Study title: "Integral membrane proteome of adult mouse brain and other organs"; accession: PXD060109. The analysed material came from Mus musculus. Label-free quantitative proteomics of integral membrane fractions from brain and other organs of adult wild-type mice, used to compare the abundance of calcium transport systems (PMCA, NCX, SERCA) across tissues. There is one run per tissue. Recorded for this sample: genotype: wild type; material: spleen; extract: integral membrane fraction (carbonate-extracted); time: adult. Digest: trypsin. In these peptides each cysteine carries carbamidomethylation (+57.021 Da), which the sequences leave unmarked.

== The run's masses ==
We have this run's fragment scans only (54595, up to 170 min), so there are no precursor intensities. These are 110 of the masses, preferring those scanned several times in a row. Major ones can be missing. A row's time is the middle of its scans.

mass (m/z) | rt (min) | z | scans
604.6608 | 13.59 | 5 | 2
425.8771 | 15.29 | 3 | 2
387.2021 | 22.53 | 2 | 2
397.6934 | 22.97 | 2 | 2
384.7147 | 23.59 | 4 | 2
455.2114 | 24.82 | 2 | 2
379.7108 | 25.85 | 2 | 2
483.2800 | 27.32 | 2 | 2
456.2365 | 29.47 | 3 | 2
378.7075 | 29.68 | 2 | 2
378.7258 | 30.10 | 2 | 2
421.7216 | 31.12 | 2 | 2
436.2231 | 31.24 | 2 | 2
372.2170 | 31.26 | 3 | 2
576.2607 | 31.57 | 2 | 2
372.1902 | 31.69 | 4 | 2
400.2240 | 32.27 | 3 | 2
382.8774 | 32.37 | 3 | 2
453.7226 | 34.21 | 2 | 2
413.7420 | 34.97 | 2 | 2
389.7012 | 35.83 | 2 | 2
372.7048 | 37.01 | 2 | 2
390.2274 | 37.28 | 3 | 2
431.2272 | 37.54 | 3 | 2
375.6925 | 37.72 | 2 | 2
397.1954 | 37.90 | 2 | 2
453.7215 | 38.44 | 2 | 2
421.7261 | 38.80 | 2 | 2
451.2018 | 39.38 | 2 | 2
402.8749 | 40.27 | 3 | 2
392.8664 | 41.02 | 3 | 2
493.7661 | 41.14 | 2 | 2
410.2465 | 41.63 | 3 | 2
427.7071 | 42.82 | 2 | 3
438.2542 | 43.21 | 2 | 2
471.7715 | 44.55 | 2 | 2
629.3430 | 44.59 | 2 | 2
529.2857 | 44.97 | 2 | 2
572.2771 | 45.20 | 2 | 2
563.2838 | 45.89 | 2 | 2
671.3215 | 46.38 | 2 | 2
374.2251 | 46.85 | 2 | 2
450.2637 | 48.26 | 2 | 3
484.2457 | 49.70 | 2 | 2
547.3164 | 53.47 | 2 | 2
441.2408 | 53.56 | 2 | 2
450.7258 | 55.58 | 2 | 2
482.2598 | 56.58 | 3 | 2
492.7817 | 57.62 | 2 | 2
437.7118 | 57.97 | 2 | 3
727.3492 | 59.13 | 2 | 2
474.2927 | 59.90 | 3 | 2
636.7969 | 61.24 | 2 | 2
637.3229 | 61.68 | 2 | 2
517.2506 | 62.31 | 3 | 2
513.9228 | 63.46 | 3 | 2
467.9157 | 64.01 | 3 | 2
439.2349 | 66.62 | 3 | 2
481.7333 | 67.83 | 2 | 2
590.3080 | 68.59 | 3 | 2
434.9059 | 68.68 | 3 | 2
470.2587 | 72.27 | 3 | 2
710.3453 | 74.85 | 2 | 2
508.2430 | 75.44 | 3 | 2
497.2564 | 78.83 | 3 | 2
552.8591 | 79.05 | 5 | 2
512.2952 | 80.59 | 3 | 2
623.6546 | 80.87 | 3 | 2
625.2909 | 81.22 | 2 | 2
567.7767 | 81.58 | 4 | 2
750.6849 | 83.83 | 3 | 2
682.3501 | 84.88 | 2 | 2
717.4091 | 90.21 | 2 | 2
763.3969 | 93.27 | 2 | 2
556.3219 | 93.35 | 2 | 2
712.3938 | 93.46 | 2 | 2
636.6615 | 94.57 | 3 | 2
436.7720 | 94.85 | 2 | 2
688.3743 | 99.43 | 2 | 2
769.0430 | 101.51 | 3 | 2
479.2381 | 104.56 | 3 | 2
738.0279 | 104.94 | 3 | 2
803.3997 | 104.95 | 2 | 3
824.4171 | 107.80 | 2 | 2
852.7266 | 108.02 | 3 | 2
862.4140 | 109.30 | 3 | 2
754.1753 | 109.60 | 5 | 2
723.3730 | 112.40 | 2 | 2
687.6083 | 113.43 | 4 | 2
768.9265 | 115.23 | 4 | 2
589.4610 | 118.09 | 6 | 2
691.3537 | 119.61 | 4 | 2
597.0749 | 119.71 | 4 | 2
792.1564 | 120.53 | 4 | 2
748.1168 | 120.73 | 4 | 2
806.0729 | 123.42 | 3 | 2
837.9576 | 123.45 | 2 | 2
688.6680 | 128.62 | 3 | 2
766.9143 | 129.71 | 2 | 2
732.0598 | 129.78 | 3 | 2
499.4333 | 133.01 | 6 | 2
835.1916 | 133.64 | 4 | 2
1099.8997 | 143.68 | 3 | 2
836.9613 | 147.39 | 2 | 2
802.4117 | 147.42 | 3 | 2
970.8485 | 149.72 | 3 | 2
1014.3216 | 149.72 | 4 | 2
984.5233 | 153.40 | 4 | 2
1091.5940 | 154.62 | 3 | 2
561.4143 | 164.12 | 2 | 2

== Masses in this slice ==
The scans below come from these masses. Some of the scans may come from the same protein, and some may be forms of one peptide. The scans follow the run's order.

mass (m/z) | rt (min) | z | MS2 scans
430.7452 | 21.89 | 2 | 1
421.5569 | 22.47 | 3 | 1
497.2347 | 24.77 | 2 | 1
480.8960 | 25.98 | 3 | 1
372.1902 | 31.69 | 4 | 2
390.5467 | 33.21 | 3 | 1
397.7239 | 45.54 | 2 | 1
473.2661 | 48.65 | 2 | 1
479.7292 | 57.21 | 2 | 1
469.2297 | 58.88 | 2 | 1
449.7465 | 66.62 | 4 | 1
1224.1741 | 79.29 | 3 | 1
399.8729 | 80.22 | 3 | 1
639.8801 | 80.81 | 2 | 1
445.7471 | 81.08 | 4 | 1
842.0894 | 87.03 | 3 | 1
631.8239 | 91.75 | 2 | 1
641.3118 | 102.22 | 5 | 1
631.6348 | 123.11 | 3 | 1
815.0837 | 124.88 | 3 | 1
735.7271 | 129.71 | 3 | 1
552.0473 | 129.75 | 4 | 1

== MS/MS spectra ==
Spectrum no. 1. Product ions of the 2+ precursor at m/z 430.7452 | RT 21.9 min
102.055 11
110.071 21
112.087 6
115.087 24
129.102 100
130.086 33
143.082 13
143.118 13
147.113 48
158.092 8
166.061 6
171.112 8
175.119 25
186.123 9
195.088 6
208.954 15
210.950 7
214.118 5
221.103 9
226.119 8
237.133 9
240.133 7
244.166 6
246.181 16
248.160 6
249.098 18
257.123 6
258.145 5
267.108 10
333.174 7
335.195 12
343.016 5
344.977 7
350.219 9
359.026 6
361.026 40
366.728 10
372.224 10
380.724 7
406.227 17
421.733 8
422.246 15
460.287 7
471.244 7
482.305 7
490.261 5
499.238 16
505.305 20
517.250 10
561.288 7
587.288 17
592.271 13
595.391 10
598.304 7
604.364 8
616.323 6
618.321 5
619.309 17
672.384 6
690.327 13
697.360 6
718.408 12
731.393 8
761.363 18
Candidate sequences:
- AANVVASTK	almost certain, 99%
Peaks accounted for: 147.11 (y1 +K), 248.16 (y2 +T), 335.20 (y3 +S), 406.23 (y4 +A), 505.31 (y5 +V), 604.36 (y6 +V), 718.41 (y7 +N), 143.08 (b2 +AA), 257.12 (b3 +N), 129.10 (y1-H2O), 130.09 (y1-NH3), 697.36 (b8-NH3), 115.09 (a2), 421.73 (parent-H2O(2+)), 240.13 (internal-VAS-H2O), 258.15 (internal-VAS)

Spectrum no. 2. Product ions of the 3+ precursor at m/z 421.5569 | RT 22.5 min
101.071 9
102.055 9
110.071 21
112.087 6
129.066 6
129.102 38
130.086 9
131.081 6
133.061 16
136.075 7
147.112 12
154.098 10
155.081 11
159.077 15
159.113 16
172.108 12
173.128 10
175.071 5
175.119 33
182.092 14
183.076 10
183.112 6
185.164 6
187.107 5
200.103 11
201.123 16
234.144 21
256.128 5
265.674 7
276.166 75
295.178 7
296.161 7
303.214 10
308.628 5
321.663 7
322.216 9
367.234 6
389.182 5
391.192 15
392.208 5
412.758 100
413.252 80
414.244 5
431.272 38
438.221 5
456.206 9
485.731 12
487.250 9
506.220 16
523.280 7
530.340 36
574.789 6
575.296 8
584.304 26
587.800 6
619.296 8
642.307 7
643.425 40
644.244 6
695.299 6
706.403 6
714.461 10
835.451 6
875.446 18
Candidate sequences:
- AQEVESVKGTSK	highly likely, 90%
Peaks accounted for: 147.11 (y1 +K), 234.14 (y2 +S), 392.21 (y4 +GT), 706.40 (y7 +SVK), 835.45 (y8 +E), 200.10 (b2 +AQ), 129.10 (y1-H2O), 130.09 (y1-NH3), 523.28 (y10-H2O(2+)), 587.80 (y11-NH3(2+)), 182.09 (b2-H2O), 183.08 (b2-NH3), 172.11 (a2), 101.07 (immonium Q), 102.06 (immonium E)

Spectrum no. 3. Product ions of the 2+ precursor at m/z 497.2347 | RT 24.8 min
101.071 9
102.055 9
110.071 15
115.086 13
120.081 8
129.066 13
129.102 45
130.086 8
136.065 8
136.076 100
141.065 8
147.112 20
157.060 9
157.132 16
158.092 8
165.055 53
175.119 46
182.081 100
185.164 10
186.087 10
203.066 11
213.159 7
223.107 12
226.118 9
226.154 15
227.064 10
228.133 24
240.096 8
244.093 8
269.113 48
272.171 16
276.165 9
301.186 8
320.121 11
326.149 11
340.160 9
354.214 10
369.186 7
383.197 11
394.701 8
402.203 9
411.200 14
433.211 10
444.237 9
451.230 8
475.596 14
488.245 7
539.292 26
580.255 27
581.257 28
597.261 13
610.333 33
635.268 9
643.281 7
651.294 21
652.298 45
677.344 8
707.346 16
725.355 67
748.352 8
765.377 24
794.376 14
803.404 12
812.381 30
Candidate sequences:
- KPQNAADSY	almost certain, 99%
Peaks accounted for: 182.08 (y1 +Y), 269.11 (y2 +S), 226.15 (b2 +KP), 354.21 (b3 +Q), 539.29 (b5 +NA), 610.33 (b6 +A), 725.36 (b7 +D), 812.38 (b8 +S), 451.23 (b4-NH3), 226.12 (b4-NH3(2+)), 707.35 (b7-H2O), 794.38 (b8-H2O), 340.16 (internal-PQN), 411.20 (internal-PQNA), 597.26 (internal-PQNAAD), 101.07 (immonium Q), 136.08 (immonium Y)

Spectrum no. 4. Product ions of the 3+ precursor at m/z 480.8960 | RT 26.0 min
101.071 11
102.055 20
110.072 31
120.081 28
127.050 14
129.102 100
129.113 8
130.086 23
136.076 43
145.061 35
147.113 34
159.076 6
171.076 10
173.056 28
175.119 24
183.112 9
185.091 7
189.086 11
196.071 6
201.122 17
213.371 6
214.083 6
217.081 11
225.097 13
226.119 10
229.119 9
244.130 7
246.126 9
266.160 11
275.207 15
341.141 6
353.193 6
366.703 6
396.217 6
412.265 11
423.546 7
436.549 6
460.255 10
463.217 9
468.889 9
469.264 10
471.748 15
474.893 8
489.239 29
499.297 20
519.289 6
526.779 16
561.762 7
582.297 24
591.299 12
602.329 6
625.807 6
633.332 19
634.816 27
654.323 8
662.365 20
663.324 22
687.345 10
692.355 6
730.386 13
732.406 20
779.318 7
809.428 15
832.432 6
Candidate sequences:
- DGSEDKFYSHKK	almost certain, 99%
Peaks accounted for: 147.11 (y1 +K), 275.21 (y2 +K), 412.27 (y3 +H), 499.30 (y4 +S), 662.37 (y5 +Y), 809.43 (y6 +F), 469.26 (y7(2+) +K), 526.78 (y8(2+) +D), 591.30 (y9(2+) +E), 634.82 (y10(2+) +S), 423.55 (y10(3+)), 663.32 (y11(2+) +G), 173.06 (b2 +DG), 779.32 (b7), 129.10 (y1-H2O), 130.09 (y1-NH3), 460.26 (y7-H2O(2+)), 582.30 (y9-H2O(2+)), 625.81 (y10-H2O(2+)), 654.32 (y11-H2O(2+)), 145.06 (a2), 474.89 (parent-H2O(3+)), 189.09 (internal-SE-CO), 217.08 (internal-SE), 225.10 (internal-SH), 244.13 (internal-DK), 266.16 (internal-HK), 353.19 (internal-SHK), 102.06 (immonium E), 110.07 (immonium H), 120.08 (immonium F), 136.08 (immonium Y)

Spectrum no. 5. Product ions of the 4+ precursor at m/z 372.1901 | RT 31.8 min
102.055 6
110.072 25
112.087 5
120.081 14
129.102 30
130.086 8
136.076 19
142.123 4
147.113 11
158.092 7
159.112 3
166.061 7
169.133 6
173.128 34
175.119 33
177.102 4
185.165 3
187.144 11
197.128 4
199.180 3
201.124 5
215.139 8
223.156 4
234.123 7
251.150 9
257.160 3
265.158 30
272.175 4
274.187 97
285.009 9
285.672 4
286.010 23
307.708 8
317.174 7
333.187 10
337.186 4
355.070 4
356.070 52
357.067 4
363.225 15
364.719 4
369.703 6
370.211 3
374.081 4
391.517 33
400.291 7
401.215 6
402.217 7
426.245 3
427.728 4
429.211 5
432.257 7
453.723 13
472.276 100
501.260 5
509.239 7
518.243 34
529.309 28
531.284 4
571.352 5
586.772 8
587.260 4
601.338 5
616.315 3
Candidate sequences:
- SLLHEGSESTNRR	almost certain, 99%
Peaks accounted for: 175.12 (y1 +R), 317.17 (y5(2+)), 453.72 (y8(2+) +GSE), 518.24 (y9(2+) +E), 586.77 (y10(2+) +H), 391.52 (y10(3+)), 429.21 (y11(3+) +L), 201.12 (b2 +SL), 158.09 (y1-NH3), 616.32 (y5-NH3), 509.24 (y9-H2O(2+)), 173.13 (a2), 102.06 (immonium E), 110.07 (immonium H), 112.09 (immonium R-NH3)

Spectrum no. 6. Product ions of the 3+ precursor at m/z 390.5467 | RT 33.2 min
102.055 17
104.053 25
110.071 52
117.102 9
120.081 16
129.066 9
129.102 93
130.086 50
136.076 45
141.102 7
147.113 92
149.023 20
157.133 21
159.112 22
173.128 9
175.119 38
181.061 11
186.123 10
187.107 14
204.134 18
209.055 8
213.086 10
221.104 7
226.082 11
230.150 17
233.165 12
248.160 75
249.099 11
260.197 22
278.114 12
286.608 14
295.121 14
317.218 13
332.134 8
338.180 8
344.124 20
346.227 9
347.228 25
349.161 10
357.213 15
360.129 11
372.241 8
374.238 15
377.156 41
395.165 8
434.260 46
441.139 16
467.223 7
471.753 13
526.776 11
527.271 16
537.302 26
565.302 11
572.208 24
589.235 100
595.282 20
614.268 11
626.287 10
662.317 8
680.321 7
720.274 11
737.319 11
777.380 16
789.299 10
Candidate sequences:
- VQEARPGDLGK	highly likely, 90%
Peaks accounted for: 147.11 (y1 +K), 204.13 (y2 +G), 317.22 (y3 +L), 159.11 (y3(2+)), 471.75 (y9(2+)), 129.10 (y1-H2O), 130.09 (y1-NH3), 186.12 (y2-H2O), 187.11 (y2-NH3), 526.78 (y10-H2O(2+)), 527.27 (y10-NH3(2+)), 102.06 (immonium E)

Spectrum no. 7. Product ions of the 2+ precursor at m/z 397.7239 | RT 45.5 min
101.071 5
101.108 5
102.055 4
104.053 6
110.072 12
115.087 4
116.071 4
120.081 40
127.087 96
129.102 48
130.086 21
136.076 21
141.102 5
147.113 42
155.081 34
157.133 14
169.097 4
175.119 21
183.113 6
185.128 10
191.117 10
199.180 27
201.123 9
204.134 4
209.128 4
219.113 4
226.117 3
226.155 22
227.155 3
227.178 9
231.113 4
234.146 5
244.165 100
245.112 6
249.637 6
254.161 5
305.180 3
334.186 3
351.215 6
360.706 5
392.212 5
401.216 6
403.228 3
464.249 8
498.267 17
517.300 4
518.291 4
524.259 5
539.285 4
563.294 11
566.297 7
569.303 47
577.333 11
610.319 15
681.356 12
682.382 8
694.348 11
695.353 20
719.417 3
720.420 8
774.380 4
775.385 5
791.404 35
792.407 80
Candidate sequences:
- LAAFSASK	almost certain, 99%
Peaks accounted for: 147.11 (y1 +K), 234.15 (y2 +S), 305.18 (y3 +A), 392.21 (y4 +S), 539.29 (y5 +F), 610.32 (y6 +A), 681.36 (y7 +A), 185.13 (b2 +LA), 403.23 (b4 +AF), 129.10 (y1-H2O), 130.09 (y1-NH3), 157.13 (a2), 101.11 (immonium K), 120.08 (immonium F)

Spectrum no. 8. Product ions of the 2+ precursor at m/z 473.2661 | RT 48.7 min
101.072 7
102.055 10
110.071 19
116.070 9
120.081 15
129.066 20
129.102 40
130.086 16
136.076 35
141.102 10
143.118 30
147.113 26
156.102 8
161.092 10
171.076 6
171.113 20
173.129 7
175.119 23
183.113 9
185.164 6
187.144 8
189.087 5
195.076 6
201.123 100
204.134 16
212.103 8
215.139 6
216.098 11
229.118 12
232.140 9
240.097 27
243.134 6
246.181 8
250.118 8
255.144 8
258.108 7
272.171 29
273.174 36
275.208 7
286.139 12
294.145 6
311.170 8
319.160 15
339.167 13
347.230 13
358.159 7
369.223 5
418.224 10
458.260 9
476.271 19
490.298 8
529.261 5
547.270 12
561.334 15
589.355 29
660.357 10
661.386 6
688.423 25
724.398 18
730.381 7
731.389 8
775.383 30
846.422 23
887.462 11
Candidate sequences:
- EQVLETVK	almost certain, 99%
Peaks accounted for: 147.11 (y1 +K), 246.18 (y2 +V), 347.23 (y3 +T), 476.27 (y4 +E), 589.36 (y5 +L), 688.42 (y6 +V), 258.11 (b2 +EQ), 129.10 (y1-H2O), 130.09 (y1-NH3), 458.26 (y4-H2O), 240.10 (b2-H2O), 339.17 (b3-H2O), 102.06 (a1), 101.07 (immonium Q)

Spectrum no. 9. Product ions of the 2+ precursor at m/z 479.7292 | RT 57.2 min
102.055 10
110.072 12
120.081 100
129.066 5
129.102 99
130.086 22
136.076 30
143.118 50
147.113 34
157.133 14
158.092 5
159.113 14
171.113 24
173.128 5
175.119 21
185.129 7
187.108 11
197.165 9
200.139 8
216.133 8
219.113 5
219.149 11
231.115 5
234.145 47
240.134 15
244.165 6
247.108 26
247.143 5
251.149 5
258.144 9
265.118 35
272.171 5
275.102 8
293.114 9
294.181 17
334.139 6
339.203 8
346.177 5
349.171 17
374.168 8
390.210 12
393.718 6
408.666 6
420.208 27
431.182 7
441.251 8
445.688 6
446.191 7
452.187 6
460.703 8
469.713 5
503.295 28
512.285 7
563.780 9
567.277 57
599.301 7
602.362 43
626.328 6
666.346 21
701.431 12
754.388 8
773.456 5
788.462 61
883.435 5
Candidate sequences:
- EYVFADSK	almost certain, 99%
Peaks accounted for: 147.11 (y1 +K), 234.15 (y2 +S), 349.17 (y3 +D), 420.21 (y4 +A), 567.28 (y5 +F), 666.35 (y6 +V), 293.11 (b2 +EY), 129.10 (y1-H2O), 130.09 (y1-NH3), 216.13 (y2-H2O), 275.10 (b2-H2O), 374.17 (b3-H2O), 102.06 (a1), 265.12 (a2), 334.14 (internal-FAD), 120.08 (immonium F), 136.08 (immonium Y)
Probable co-eluting peptide: KIAKDEGANAFFK, charge 3, m/z 480.26; its peaks: 294.18 (y2), 441.25 (y3), 512.29 (y4), 626.33 (y5), 754.39 (y7), 883.44 (y8)

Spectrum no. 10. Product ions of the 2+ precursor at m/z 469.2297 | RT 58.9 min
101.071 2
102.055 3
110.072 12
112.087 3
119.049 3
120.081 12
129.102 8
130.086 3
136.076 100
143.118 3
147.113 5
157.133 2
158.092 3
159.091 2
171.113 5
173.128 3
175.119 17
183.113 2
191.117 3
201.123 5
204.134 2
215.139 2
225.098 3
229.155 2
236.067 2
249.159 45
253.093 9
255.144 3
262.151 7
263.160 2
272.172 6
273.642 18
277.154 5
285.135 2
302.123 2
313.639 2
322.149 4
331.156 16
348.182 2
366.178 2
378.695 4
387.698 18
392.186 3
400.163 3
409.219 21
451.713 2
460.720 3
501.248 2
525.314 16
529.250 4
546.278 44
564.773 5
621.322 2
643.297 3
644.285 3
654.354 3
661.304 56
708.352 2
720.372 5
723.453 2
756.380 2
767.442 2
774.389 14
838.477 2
Candidate sequences:
- YLDHFSR	almost certain, 99%
Peaks accounted for: 175.12 (y1 +R), 262.15 (y2 +S), 409.22 (y3 +F), 546.28 (y4 +H), 273.64 (y4(2+)), 661.30 (y5 +D), 331.16 (y5(2+)), 774.39 (y6 +L), 387.70 (y6(2+)), 277.15 (b2 +YL), 158.09 (y1-NH3), 643.30 (y5-H2O), 322.15 (y5-H2O(2+)), 756.38 (y6-H2O), 378.70 (y6-H2O(2+)), 249.16 (a2), 460.72 (parent-NH3(2+)), 225.10 (internal-DH-CO), 253.09 (internal-DH), 285.14 (internal-HF), 366.18 (internal-LDH), 400.16 (internal-DHF), 110.07 (immonium H), 112.09 (immonium R-NH3), 120.08 (immonium F), 136.08 (immonium Y)

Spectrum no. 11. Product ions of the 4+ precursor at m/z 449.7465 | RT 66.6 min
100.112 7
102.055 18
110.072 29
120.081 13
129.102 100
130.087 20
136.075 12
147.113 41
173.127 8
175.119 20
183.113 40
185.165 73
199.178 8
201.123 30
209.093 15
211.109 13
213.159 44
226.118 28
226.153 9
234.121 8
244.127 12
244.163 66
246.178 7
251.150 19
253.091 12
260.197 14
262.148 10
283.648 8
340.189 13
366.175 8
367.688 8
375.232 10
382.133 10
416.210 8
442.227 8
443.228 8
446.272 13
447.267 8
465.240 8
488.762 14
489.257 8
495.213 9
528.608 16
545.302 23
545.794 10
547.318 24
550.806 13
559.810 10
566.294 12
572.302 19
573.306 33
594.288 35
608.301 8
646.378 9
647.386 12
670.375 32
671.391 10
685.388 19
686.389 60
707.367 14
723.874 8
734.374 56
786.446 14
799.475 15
Candidate sequences:
- VLHDEILNKPM(ox)ETLK	almost certain, 99%
Peaks accounted for: 147.11 (y1 +K), 260.20 (y2 +L), 734.37 (y6), 367.69 (y6(2+)), 488.76 (y8(2+) +NK), 545.30 (y9(2+) +L), 723.87 (y12(2+) +DEI), 528.61 (y13(3+) +H), 213.16 (b2 +VL), 465.24 (b4 +HD), 594.29 (b5 +E), 707.37 (b6 +I), 129.10 (y1-H2O), 130.09 (y1-NH3), 670.38 (y6-CH4SO), 185.17 (a2), 566.29 (a5), 366.18 (internal-LHD), 382.13 (internal-HDE), 102.06 (immonium E), 110.07 (immonium H)

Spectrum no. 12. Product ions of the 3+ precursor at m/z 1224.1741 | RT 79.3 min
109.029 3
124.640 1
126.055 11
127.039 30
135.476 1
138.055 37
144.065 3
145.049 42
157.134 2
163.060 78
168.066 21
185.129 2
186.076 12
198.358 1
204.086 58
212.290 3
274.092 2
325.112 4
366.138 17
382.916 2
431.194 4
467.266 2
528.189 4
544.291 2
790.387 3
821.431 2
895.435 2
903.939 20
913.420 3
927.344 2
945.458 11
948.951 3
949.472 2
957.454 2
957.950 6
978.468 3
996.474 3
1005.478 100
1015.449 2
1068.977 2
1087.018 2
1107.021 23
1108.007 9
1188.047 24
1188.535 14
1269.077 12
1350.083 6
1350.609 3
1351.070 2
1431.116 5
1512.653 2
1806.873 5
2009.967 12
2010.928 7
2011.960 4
Candidate sequences: no peptide assigned

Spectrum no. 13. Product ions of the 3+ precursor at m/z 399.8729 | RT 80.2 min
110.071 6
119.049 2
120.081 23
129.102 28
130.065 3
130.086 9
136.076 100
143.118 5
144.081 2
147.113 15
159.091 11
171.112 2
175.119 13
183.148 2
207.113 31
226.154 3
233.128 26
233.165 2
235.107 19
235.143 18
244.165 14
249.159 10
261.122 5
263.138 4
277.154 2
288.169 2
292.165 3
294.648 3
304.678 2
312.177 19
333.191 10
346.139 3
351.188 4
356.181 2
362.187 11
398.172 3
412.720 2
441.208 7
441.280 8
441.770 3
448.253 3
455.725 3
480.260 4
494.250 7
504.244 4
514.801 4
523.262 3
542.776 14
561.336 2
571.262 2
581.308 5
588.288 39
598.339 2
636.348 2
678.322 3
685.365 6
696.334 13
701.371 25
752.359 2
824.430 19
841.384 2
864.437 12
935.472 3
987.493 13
Candidate sequences:
- VYAYIFEHR	almost certain, 99%
Peaks accounted for: 175.12 (y1 +R), 312.18 (y2 +H), 588.29 (y4 +FE), 294.65 (y4(2+)), 701.37 (y5 +I), 351.19 (y5(2+)), 864.44 (y6 +Y), 935.47 (y7 +A), 263.14 (b2 +VY), 571.26 (y4-NH3), 235.14 (a2), 207.11 (internal-YA-CO), 235.11 (internal-YA), 249.16 (internal-YI-CO), 277.15 (internal-YI), 398.17 (internal-YAY), 110.07 (immonium H), 120.08 (immonium F), 136.08 (immonium Y)

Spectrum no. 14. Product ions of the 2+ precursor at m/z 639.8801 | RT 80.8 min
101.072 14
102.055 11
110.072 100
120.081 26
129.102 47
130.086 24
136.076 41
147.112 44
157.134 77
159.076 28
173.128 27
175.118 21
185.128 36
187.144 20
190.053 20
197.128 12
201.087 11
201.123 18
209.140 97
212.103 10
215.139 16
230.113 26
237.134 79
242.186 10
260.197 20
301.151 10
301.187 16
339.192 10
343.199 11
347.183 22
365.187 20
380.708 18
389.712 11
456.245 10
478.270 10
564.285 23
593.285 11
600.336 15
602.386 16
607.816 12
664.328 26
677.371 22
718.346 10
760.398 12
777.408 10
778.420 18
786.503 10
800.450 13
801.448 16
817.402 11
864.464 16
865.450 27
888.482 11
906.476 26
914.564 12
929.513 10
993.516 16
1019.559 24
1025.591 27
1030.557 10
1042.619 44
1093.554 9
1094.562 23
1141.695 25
Candidate sequences:
- HVQQALTQLLK	almost certain, 99%
Peaks accounted for: 147.11 (y1 +K), 260.20 (y2 +L), 602.39 (y5 +TQL), 786.50 (y7 +AL), 914.56 (y8 +Q), 1042.62 (y9 +Q), 1141.70 (y10 +V), 237.13 (b2 +HV), 365.19 (b3 +Q), 564.29 (b5 +QA), 677.37 (b6 +L), 339.19 (b6(2+)), 778.42 (b7 +T), 389.71 (b7(2+)), 906.48 (b8 +Q), 1019.56 (b9 +L), 129.10 (y1-H2O), 130.09 (y1-NH3), 242.19 (y2-H2O), 1025.59 (y9-NH3), 347.18 (b3-H2O), 760.40 (b7-H2O), 380.71 (b7-H2O(2+)), 209.14 (a2), 187.14 (internal-LT-CO), 197.13 (internal-LT-H2O), 212.10 (internal-TQ-H2O), 215.14 (internal-LT), 230.11 (internal-TQ), 101.07 (immonium Q), 110.07 (immonium H)
Probable co-eluting peptide: AITGASLADIM(ox)AK, charge 2, m/z 639.34; its peaks: 185.13 (b2), 343.20 (b4), 478.27 (y4), 664.33 (y6), 1093.55 (y11)

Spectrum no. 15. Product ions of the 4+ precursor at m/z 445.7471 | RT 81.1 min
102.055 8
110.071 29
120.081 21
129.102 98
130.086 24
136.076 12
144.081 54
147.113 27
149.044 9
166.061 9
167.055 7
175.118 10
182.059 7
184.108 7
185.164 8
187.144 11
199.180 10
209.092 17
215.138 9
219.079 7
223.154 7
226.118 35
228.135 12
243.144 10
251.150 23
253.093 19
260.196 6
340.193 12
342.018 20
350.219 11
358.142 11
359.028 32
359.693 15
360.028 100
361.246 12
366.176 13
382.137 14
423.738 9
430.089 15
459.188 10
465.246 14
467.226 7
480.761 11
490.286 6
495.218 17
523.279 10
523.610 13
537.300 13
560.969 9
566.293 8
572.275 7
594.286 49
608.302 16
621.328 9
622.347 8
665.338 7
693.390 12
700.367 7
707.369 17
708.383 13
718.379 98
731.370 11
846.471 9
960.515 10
Relative to scan 11, this peptide measures about 16.00 Da lighter. The peaks in common include that scan's b4, b5, b6, y1 and y2. Shifted by that mass, divided by the ion's charge: that scan's y6 to 718.38, y6(2+) to 359.69, y8(2+) to 480.76, y9(2+) to 537.30, y13(3+) to 523.28.
Candidate sequences:
- VLHDEILNKPMETLK	almost certain, 99%
Peaks accounted for: 147.11 (y1 +K), 260.20 (y2 +L), 361.25 (y3 +T), 490.29 (y4 +E), 621.33 (y5 +M), 718.38 (y6 +P), 359.69 (y6(2+)), 846.47 (y7 +K), 423.74 (y7(2+)), 960.52 (y8 +N), 480.76 (y8(2+)), 537.30 (y9(2+) +L), 523.28 (y13(3+)), 560.97 (y14(3+) +L), 350.22 (b3 +VLH), 465.25 (b4 +D), 594.29 (b5 +E), 707.37 (b6 +I), 129.10 (y1-H2O), 130.09 (y1-NH3), 700.37 (y6-H2O), 185.16 (a2), 566.29 (a5), 358.14 (internal-PME), 366.18 (internal-LHD), 382.14 (internal-HDE), 459.19 (internal-PMET), 495.22 (internal-LHDE), 572.28 (internal-PMETL), 102.06 (immonium E), 110.07 (immonium H), 523.61 (y13(3+)+i)

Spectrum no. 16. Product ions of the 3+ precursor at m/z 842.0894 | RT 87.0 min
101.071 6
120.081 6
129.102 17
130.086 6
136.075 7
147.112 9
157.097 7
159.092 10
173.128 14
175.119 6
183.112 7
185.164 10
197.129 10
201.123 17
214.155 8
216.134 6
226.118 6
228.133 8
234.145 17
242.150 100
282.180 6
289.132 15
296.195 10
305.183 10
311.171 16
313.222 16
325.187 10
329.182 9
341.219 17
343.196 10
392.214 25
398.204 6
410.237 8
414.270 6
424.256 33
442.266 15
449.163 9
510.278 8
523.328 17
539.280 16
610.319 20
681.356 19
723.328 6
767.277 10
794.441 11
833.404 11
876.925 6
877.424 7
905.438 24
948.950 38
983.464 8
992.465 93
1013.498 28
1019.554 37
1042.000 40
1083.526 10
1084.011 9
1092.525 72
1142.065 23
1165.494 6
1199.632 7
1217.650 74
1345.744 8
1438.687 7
Compared with scan 7, the neutral mass is about 1729.81 Da heavier. Shared peaks include that scan's y1, y2, y3, y4, y5, y6 and y7.
Candidate sequences:
- GAIVTVSSGSCCKPTPQLAAFSASK	almost certain, 99%
Peaks accounted for: 147.11 (y1 +K), 234.15 (y2 +S), 305.18 (y3 +A), 392.21 (y4 +S), 539.28 (y5 +F), 610.32 (y6 +A), 681.36 (y7 +A), 794.44 (y8 +L), 1019.55 (y10 +PQ), 510.28 (y10(2+)), 1217.65 (y12 +PT), 1345.74 (y13 +K), 833.40 (y15(2+) +CC), 876.93 (y16(2+) +S), 905.44 (y17(2+) +G), 948.95 (y18(2+) +S), 992.47 (y19(2+) +S), 1042.00 (y20(2+) +V), 1092.53 (y21(2+) +T), 1142.07 (y22(2+) +V), 242.15 (b3 +GAI), 341.22 (b4 +V), 442.27 (b5 +T), 129.10 (y1-H2O), 130.09 (y1-NH3), 216.13 (y2-H2O), 1199.63 (y12-H2O), 983.46 (y19-H2O(2+)), 1083.53 (y21-H2O(2+)), 1084.01 (y21-NH3(2+)), 424.26 (b5-H2O), 523.33 (b6-H2O), 101.07 (a2), 214.16 (a3), 313.22 (a4), 414.27 (a5), 173.13 (internal-VT-CO), 183.11 (internal-VT-H2O), 201.12 (internal-VT), 226.12 (internal-PQ), 289.13 (internal-CK), 410.24 (internal-PQLA), 449.16 (internal-CCK), 120.08 (immonium F), 877.42 (y16(2+)+i)

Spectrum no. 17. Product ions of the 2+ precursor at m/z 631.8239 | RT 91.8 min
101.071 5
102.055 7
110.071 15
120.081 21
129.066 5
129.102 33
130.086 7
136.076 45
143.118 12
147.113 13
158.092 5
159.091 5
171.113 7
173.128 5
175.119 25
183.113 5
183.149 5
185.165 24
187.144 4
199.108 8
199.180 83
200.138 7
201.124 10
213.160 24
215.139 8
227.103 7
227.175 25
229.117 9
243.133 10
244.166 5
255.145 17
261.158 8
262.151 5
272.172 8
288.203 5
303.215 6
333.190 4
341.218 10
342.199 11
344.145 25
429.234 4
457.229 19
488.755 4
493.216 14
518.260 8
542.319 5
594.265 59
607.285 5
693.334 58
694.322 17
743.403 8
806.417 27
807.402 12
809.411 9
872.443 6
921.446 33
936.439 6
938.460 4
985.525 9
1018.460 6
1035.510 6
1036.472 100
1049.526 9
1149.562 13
Candidate sequences:
- LLDDLVTCASR	almost certain, 99%
Peaks accounted for: 175.12 (y1 +R), 262.15 (y2 +S), 333.19 (y3 +A), 493.22 (y4 +C), 594.27 (y5 +T), 693.33 (y6 +V), 806.42 (y7 +L), 921.45 (y8 +D), 1036.47 (y9 +D), 1149.56 (y10 +L), 227.18 (b2 +LL), 342.20 (b3 +D), 457.23 (b4 +D), 158.09 (y1-NH3), 1018.46 (y9-H2O), 199.18 (a2), 429.23 (a4), 173.13 (internal-VT-CO), 183.11 (internal-VT-H2O), 185.17 (internal-LV-CO), 201.12 (internal-VT), 213.16 (internal-LV), 229.12 (internal-LD), 344.15 (internal-LDD)

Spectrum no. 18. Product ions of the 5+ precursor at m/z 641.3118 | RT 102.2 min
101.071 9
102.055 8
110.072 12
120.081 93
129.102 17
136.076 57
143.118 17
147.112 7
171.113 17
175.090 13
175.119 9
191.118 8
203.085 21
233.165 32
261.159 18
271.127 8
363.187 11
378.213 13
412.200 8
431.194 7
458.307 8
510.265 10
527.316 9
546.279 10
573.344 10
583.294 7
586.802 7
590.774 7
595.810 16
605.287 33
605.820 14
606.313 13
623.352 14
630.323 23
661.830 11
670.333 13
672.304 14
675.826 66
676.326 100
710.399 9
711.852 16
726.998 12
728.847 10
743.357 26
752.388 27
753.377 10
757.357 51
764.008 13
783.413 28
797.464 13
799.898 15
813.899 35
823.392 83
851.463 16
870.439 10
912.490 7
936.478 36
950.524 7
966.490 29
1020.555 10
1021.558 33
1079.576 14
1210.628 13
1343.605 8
Candidate sequences:
- LFGHSQLLQSDDDVGDHQPFANAHDVLAR	highly likely, 90%
Peaks accounted for: 175.12 (y1 +R), 458.31 (y4 +VLA), 573.34 (y5 +D), 710.40 (y6 +H), 1210.63 (y11), 605.82 (y11(2+)), 727.00 (y20(3+)), 261.16 (b2 +LF), 670.33 (b6), 783.41 (b7 +L), 728.85 (b13(2+)), 605.29 (b11-NH3(2+)), 233.17 (a2), 101.07 (immonium Q), 110.07 (immonium H), 120.08 (immonium F)
Probable co-eluting peptide: MALDVEIATYR, charge 2, m/z 641.33; its peaks: 203.09 (b2), 431.19 (b4), 510.27 (y4), 623.35 (y5), 752.39 (y6), 851.46 (y7), 966.49 (y8), 1079.58 (y9)

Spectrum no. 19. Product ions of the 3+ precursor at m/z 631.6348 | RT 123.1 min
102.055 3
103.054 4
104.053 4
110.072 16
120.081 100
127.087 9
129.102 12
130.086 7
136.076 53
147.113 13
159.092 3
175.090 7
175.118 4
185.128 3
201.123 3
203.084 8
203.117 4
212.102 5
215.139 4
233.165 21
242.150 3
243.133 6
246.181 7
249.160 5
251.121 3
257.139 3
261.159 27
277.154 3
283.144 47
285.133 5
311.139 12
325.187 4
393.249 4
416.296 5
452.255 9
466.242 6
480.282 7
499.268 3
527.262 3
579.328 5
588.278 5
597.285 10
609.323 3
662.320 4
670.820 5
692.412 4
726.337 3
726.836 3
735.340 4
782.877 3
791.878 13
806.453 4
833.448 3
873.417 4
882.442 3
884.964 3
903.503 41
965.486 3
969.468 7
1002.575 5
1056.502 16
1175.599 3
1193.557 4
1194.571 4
Candidate sequences:
- FYLEFHSSCLESFVK	almost certain, 99%
Peaks accounted for: 147.11 (y1 +K), 246.18 (y2 +V), 393.25 (y3 +F), 480.28 (y4 +S), 609.32 (y5 +E), 882.44 (y7 +CL), 969.47 (y8 +S), 1056.50 (y9 +S), 1193.56 (y10 +H), 597.29 (y10(2+)), 670.82 (y11(2+) +F), 735.34 (y12(2+) +E), 791.88 (y13(2+) +L), 873.42 (y14(2+) +Y), 311.14 (b2 +FY), 129.10 (y1-H2O), 130.09 (y1-NH3), 588.28 (y10-H2O(2+)), 726.34 (y12-H2O(2+)), 782.88 (y13-H2O(2+)), 283.14 (a2), 215.14 (internal-LE-CO), 243.13 (internal-LE), 249.16 (internal-YL-CO), 257.14 (internal-FH-CO), 277.15 (internal-YL), 285.13 (internal-FH), 527.26 (internal-LEFH), 102.06 (immonium E), 110.07 (immonium H), 120.08 (immonium F), 136.08 (immonium Y), 726.84 (y12-H2O(2+)+i)

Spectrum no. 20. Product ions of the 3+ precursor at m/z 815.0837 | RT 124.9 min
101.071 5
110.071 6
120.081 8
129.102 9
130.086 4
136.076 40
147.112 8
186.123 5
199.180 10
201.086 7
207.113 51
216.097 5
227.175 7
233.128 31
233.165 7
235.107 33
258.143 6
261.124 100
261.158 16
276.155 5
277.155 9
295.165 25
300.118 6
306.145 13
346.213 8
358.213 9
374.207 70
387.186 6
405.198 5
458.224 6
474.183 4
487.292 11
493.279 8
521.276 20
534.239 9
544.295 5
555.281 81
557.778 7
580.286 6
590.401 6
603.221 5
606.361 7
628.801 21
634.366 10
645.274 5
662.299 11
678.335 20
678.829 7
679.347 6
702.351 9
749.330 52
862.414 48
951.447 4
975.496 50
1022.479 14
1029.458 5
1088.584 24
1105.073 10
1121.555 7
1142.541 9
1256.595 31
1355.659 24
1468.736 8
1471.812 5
Candidate sequences:
- AYAEELASHGLNVILISQEEEK	almost certain, 99%
Peaks accounted for: 147.11 (y1 +K), 276.16 (y2 +E), 405.20 (y3 +E), 534.24 (y4 +E), 662.30 (y5 +Q), 749.33 (y6 +S), 862.41 (y7 +I), 975.50 (y8 +L), 1088.58 (y9 +I), 1471.81 (y13), 1105.07 (y20(2+)), 235.11 (b2 +AY), 306.15 (b3 +A), 1029.46 (b10), 1142.54 (b11 +L), 1256.60 (b12 +N), 628.80 (b12(2+)), 1355.66 (b13 +V), 678.34 (b13(2+)), 1468.74 (b14 +I), 129.10 (y1-H2O), 130.09 (y1-NH3), 258.14 (y2-H2O), 387.19 (y3-H2O), 645.27 (y5-NH3), 207.11 (a2), 199.18 (internal-IL-CO), 201.09 (internal-AE), 216.10 (internal-SQ), 227.18 (internal-IL), 458.22 (internal-ISQE), 474.18 (internal-SQEE), 101.07 (immonium Q), 110.07 (immonium H), 136.08 (immonium Y)

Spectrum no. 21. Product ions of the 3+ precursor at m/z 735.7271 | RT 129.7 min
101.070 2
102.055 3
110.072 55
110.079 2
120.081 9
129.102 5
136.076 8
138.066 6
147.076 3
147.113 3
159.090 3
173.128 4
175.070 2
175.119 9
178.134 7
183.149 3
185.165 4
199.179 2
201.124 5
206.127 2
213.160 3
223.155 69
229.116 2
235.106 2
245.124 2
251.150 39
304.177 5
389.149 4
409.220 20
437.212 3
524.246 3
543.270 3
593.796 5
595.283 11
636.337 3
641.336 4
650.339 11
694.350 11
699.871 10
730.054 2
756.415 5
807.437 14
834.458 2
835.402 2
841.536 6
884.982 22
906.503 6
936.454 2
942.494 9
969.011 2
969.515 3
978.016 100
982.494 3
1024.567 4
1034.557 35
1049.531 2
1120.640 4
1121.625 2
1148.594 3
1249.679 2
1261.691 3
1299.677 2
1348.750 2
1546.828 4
Candidate sequences:
- HIADTYRVETLVLVADFSR	almost certain, 99%
Peaks accounted for: 175.12 (y1 +R), 409.22 (y3 +FS), 524.25 (y4 +D), 595.28 (y5 +A), 694.35 (y6 +V), 807.44 (y7 +L), 906.50 (y8 +V), 1120.64 (y10 +TL), 1249.68 (y11 +E), 1348.75 (y12 +V), 834.46 (y14(2+) +YR), 884.98 (y15(2+) +T), 942.49 (y16(2+) +D), 978.02 (y17(2+) +A), 1034.56 (y18(2+) +I), 251.15 (b2 +HI), 437.21 (b4 +AD), 543.27 (b9(2+)), 593.80 (b10(2+) +T), 1299.68 (b11 +L), 650.34 (b11(2+)), 699.87 (b12(2+) +V), 756.42 (b13(2+) +L), 245.12 (y2-NH3), 969.01 (y17-H2O(2+)), 304.18 (b3-H2O), 641.34 (b11-H2O(2+)), 223.16 (a2), 730.05 (parent-NH3(3+)), 185.17 (internal-LV-CO), 201.12 (internal-VE-CO), 213.16 (internal-LV), 229.12 (internal-VE), 235.11 (internal-FS), 102.06 (immonium E), 110.07 (immonium H), 120.08 (immonium F), 136.08 (immonium Y), 969.52 (y17-H2O(2+)+i)

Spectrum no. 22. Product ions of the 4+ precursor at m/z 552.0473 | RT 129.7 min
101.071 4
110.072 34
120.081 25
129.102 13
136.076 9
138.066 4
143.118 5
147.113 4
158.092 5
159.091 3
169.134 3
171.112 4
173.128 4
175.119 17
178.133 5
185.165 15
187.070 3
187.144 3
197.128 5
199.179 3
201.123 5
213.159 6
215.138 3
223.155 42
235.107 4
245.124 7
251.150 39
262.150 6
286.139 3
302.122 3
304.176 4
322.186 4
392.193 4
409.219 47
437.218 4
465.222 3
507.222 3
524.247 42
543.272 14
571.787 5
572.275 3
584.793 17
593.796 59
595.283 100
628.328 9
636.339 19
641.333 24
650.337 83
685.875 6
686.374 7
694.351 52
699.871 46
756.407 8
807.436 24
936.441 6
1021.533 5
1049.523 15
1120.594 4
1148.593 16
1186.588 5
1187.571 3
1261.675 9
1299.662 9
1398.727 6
Same neutral mass as scan 21, at another charge and at about the same time. Shared peaks include scan 21's b12(2+), b13(2+), y1, y3, y4, y5, y6 and y7.
Candidate sequences:
- HIADTYRVETLVLVADFSR	almost certain, 99%
Peaks accounted for: 175.12 (y1 +R), 262.15 (y2 +S), 409.22 (y3 +F), 524.25 (y4 +D), 595.28 (y5 +A), 694.35 (y6 +V), 807.44 (y7 +L), 251.15 (b2 +HI), 322.19 (b3 +A), 437.22 (b4 +D), 543.27 (b9(2+)), 1186.59 (b10 +T), 593.80 (b10(2+)), 1299.66 (b11 +L), 650.34 (b11(2+)), 1398.73 (b12 +V), 699.87 (b12(2+)), 756.41 (b13(2+) +L), 158.09 (y1-NH3), 245.12 (y2-NH3), 392.19 (y3-NH3), 507.22 (y4-NH3), 304.18 (b3-H2O), 584.79 (b10-H2O(2+)), 641.33 (b11-H2O(2+)), 223.16 (a2), 143.12 (internal-VA-CO), 171.11 (internal-VA), 185.17 (internal-LV-CO), 187.07 (internal-AD), 187.14 (internal-TL-CO), 197.13 (internal-TL-H2O), 213.16 (internal-LV), 215.14 (internal-TL), 235.11 (internal-FS), 286.14 (internal-VAD), 110.07 (immonium H), 120.08 (immonium F), 136.08 (immonium Y)

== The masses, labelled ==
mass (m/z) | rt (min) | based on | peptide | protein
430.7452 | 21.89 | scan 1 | AANVVASTK | Hip1r
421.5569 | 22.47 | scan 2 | AQEVESVKGTSK | Inpp5d
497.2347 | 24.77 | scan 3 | KPQNAADSY | Cd93
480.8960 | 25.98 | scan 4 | DGSEDKFYSHKK | Inpp5d
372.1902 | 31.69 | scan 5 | SLLHEGSESTNRR | Inpp5d
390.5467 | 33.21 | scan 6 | VQEARPGDLGK | Inpp5d
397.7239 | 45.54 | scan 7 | LAAFSASK | Hsdl1
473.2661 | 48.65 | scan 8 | EQVLETVK | Enpep
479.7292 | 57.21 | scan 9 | EYVFADSK | Inpp5d
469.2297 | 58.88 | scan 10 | YLDHFSR | Hsdl1
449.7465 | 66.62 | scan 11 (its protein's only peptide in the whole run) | VLHDEILNKPM(ox)ETLK | Slc35a3 (rests on one peptide)
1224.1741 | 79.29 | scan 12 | no label | -
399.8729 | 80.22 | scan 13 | VYAYIFEHR | Ache
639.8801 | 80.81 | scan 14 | HVQQALTQLLK | Cd93
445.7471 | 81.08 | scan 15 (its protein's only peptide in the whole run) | VLHDEILNKPMETLK | Slc35a3 (rests on one peptide)
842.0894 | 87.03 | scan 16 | GAIVTVSSGSCCKPTPQLAAFSASK | Hsdl1
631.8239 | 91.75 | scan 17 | LLDDLVTCASR | Cd93
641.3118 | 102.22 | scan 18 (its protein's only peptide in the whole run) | LFGHSQLLQSDDDVGDHQPFANAHDVLAR | Tmem9b (rests on one peptide)
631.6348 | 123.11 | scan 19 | FYLEFHSSCLESFVK | Inpp5d
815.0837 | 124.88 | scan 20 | AYAEELASHGLNVILISQEEEK | Hsdl1
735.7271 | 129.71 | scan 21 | HIADTYRVETLVLVADFSR | Hsdl1
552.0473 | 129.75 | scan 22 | HIADTYRVETLVLVADFSR | Hsdl1

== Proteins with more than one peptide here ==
- Scans 2, 4, 5, 6, 9 and 19: 6 peptides of Phosphatidylinositol 3,4,5-trisphosphate 5-phosphatase 1 (Inpp5d, Q9ES52). These scans cover residues 284-296, 335-346, 375-382, 751-765, 989-999 and 1064-1075 of its 1191 residues.
- Scans 3, 14 and 17: 3 peptides of Complement component C1q receptor (Cd93, O89103). These scans cover residues 70-80, 290-300 and 612-620 of its 644 residues.
- Scans 7, 10, 16, 20, 21 and 22: 5 peptides of Inactive hydroxysteroid dehydrogenase-like protein 1 (Hsdl1, Q8BTX9). These scans cover residues 82-103, 110-128, 198-222 and 224-230 of its 330 residues.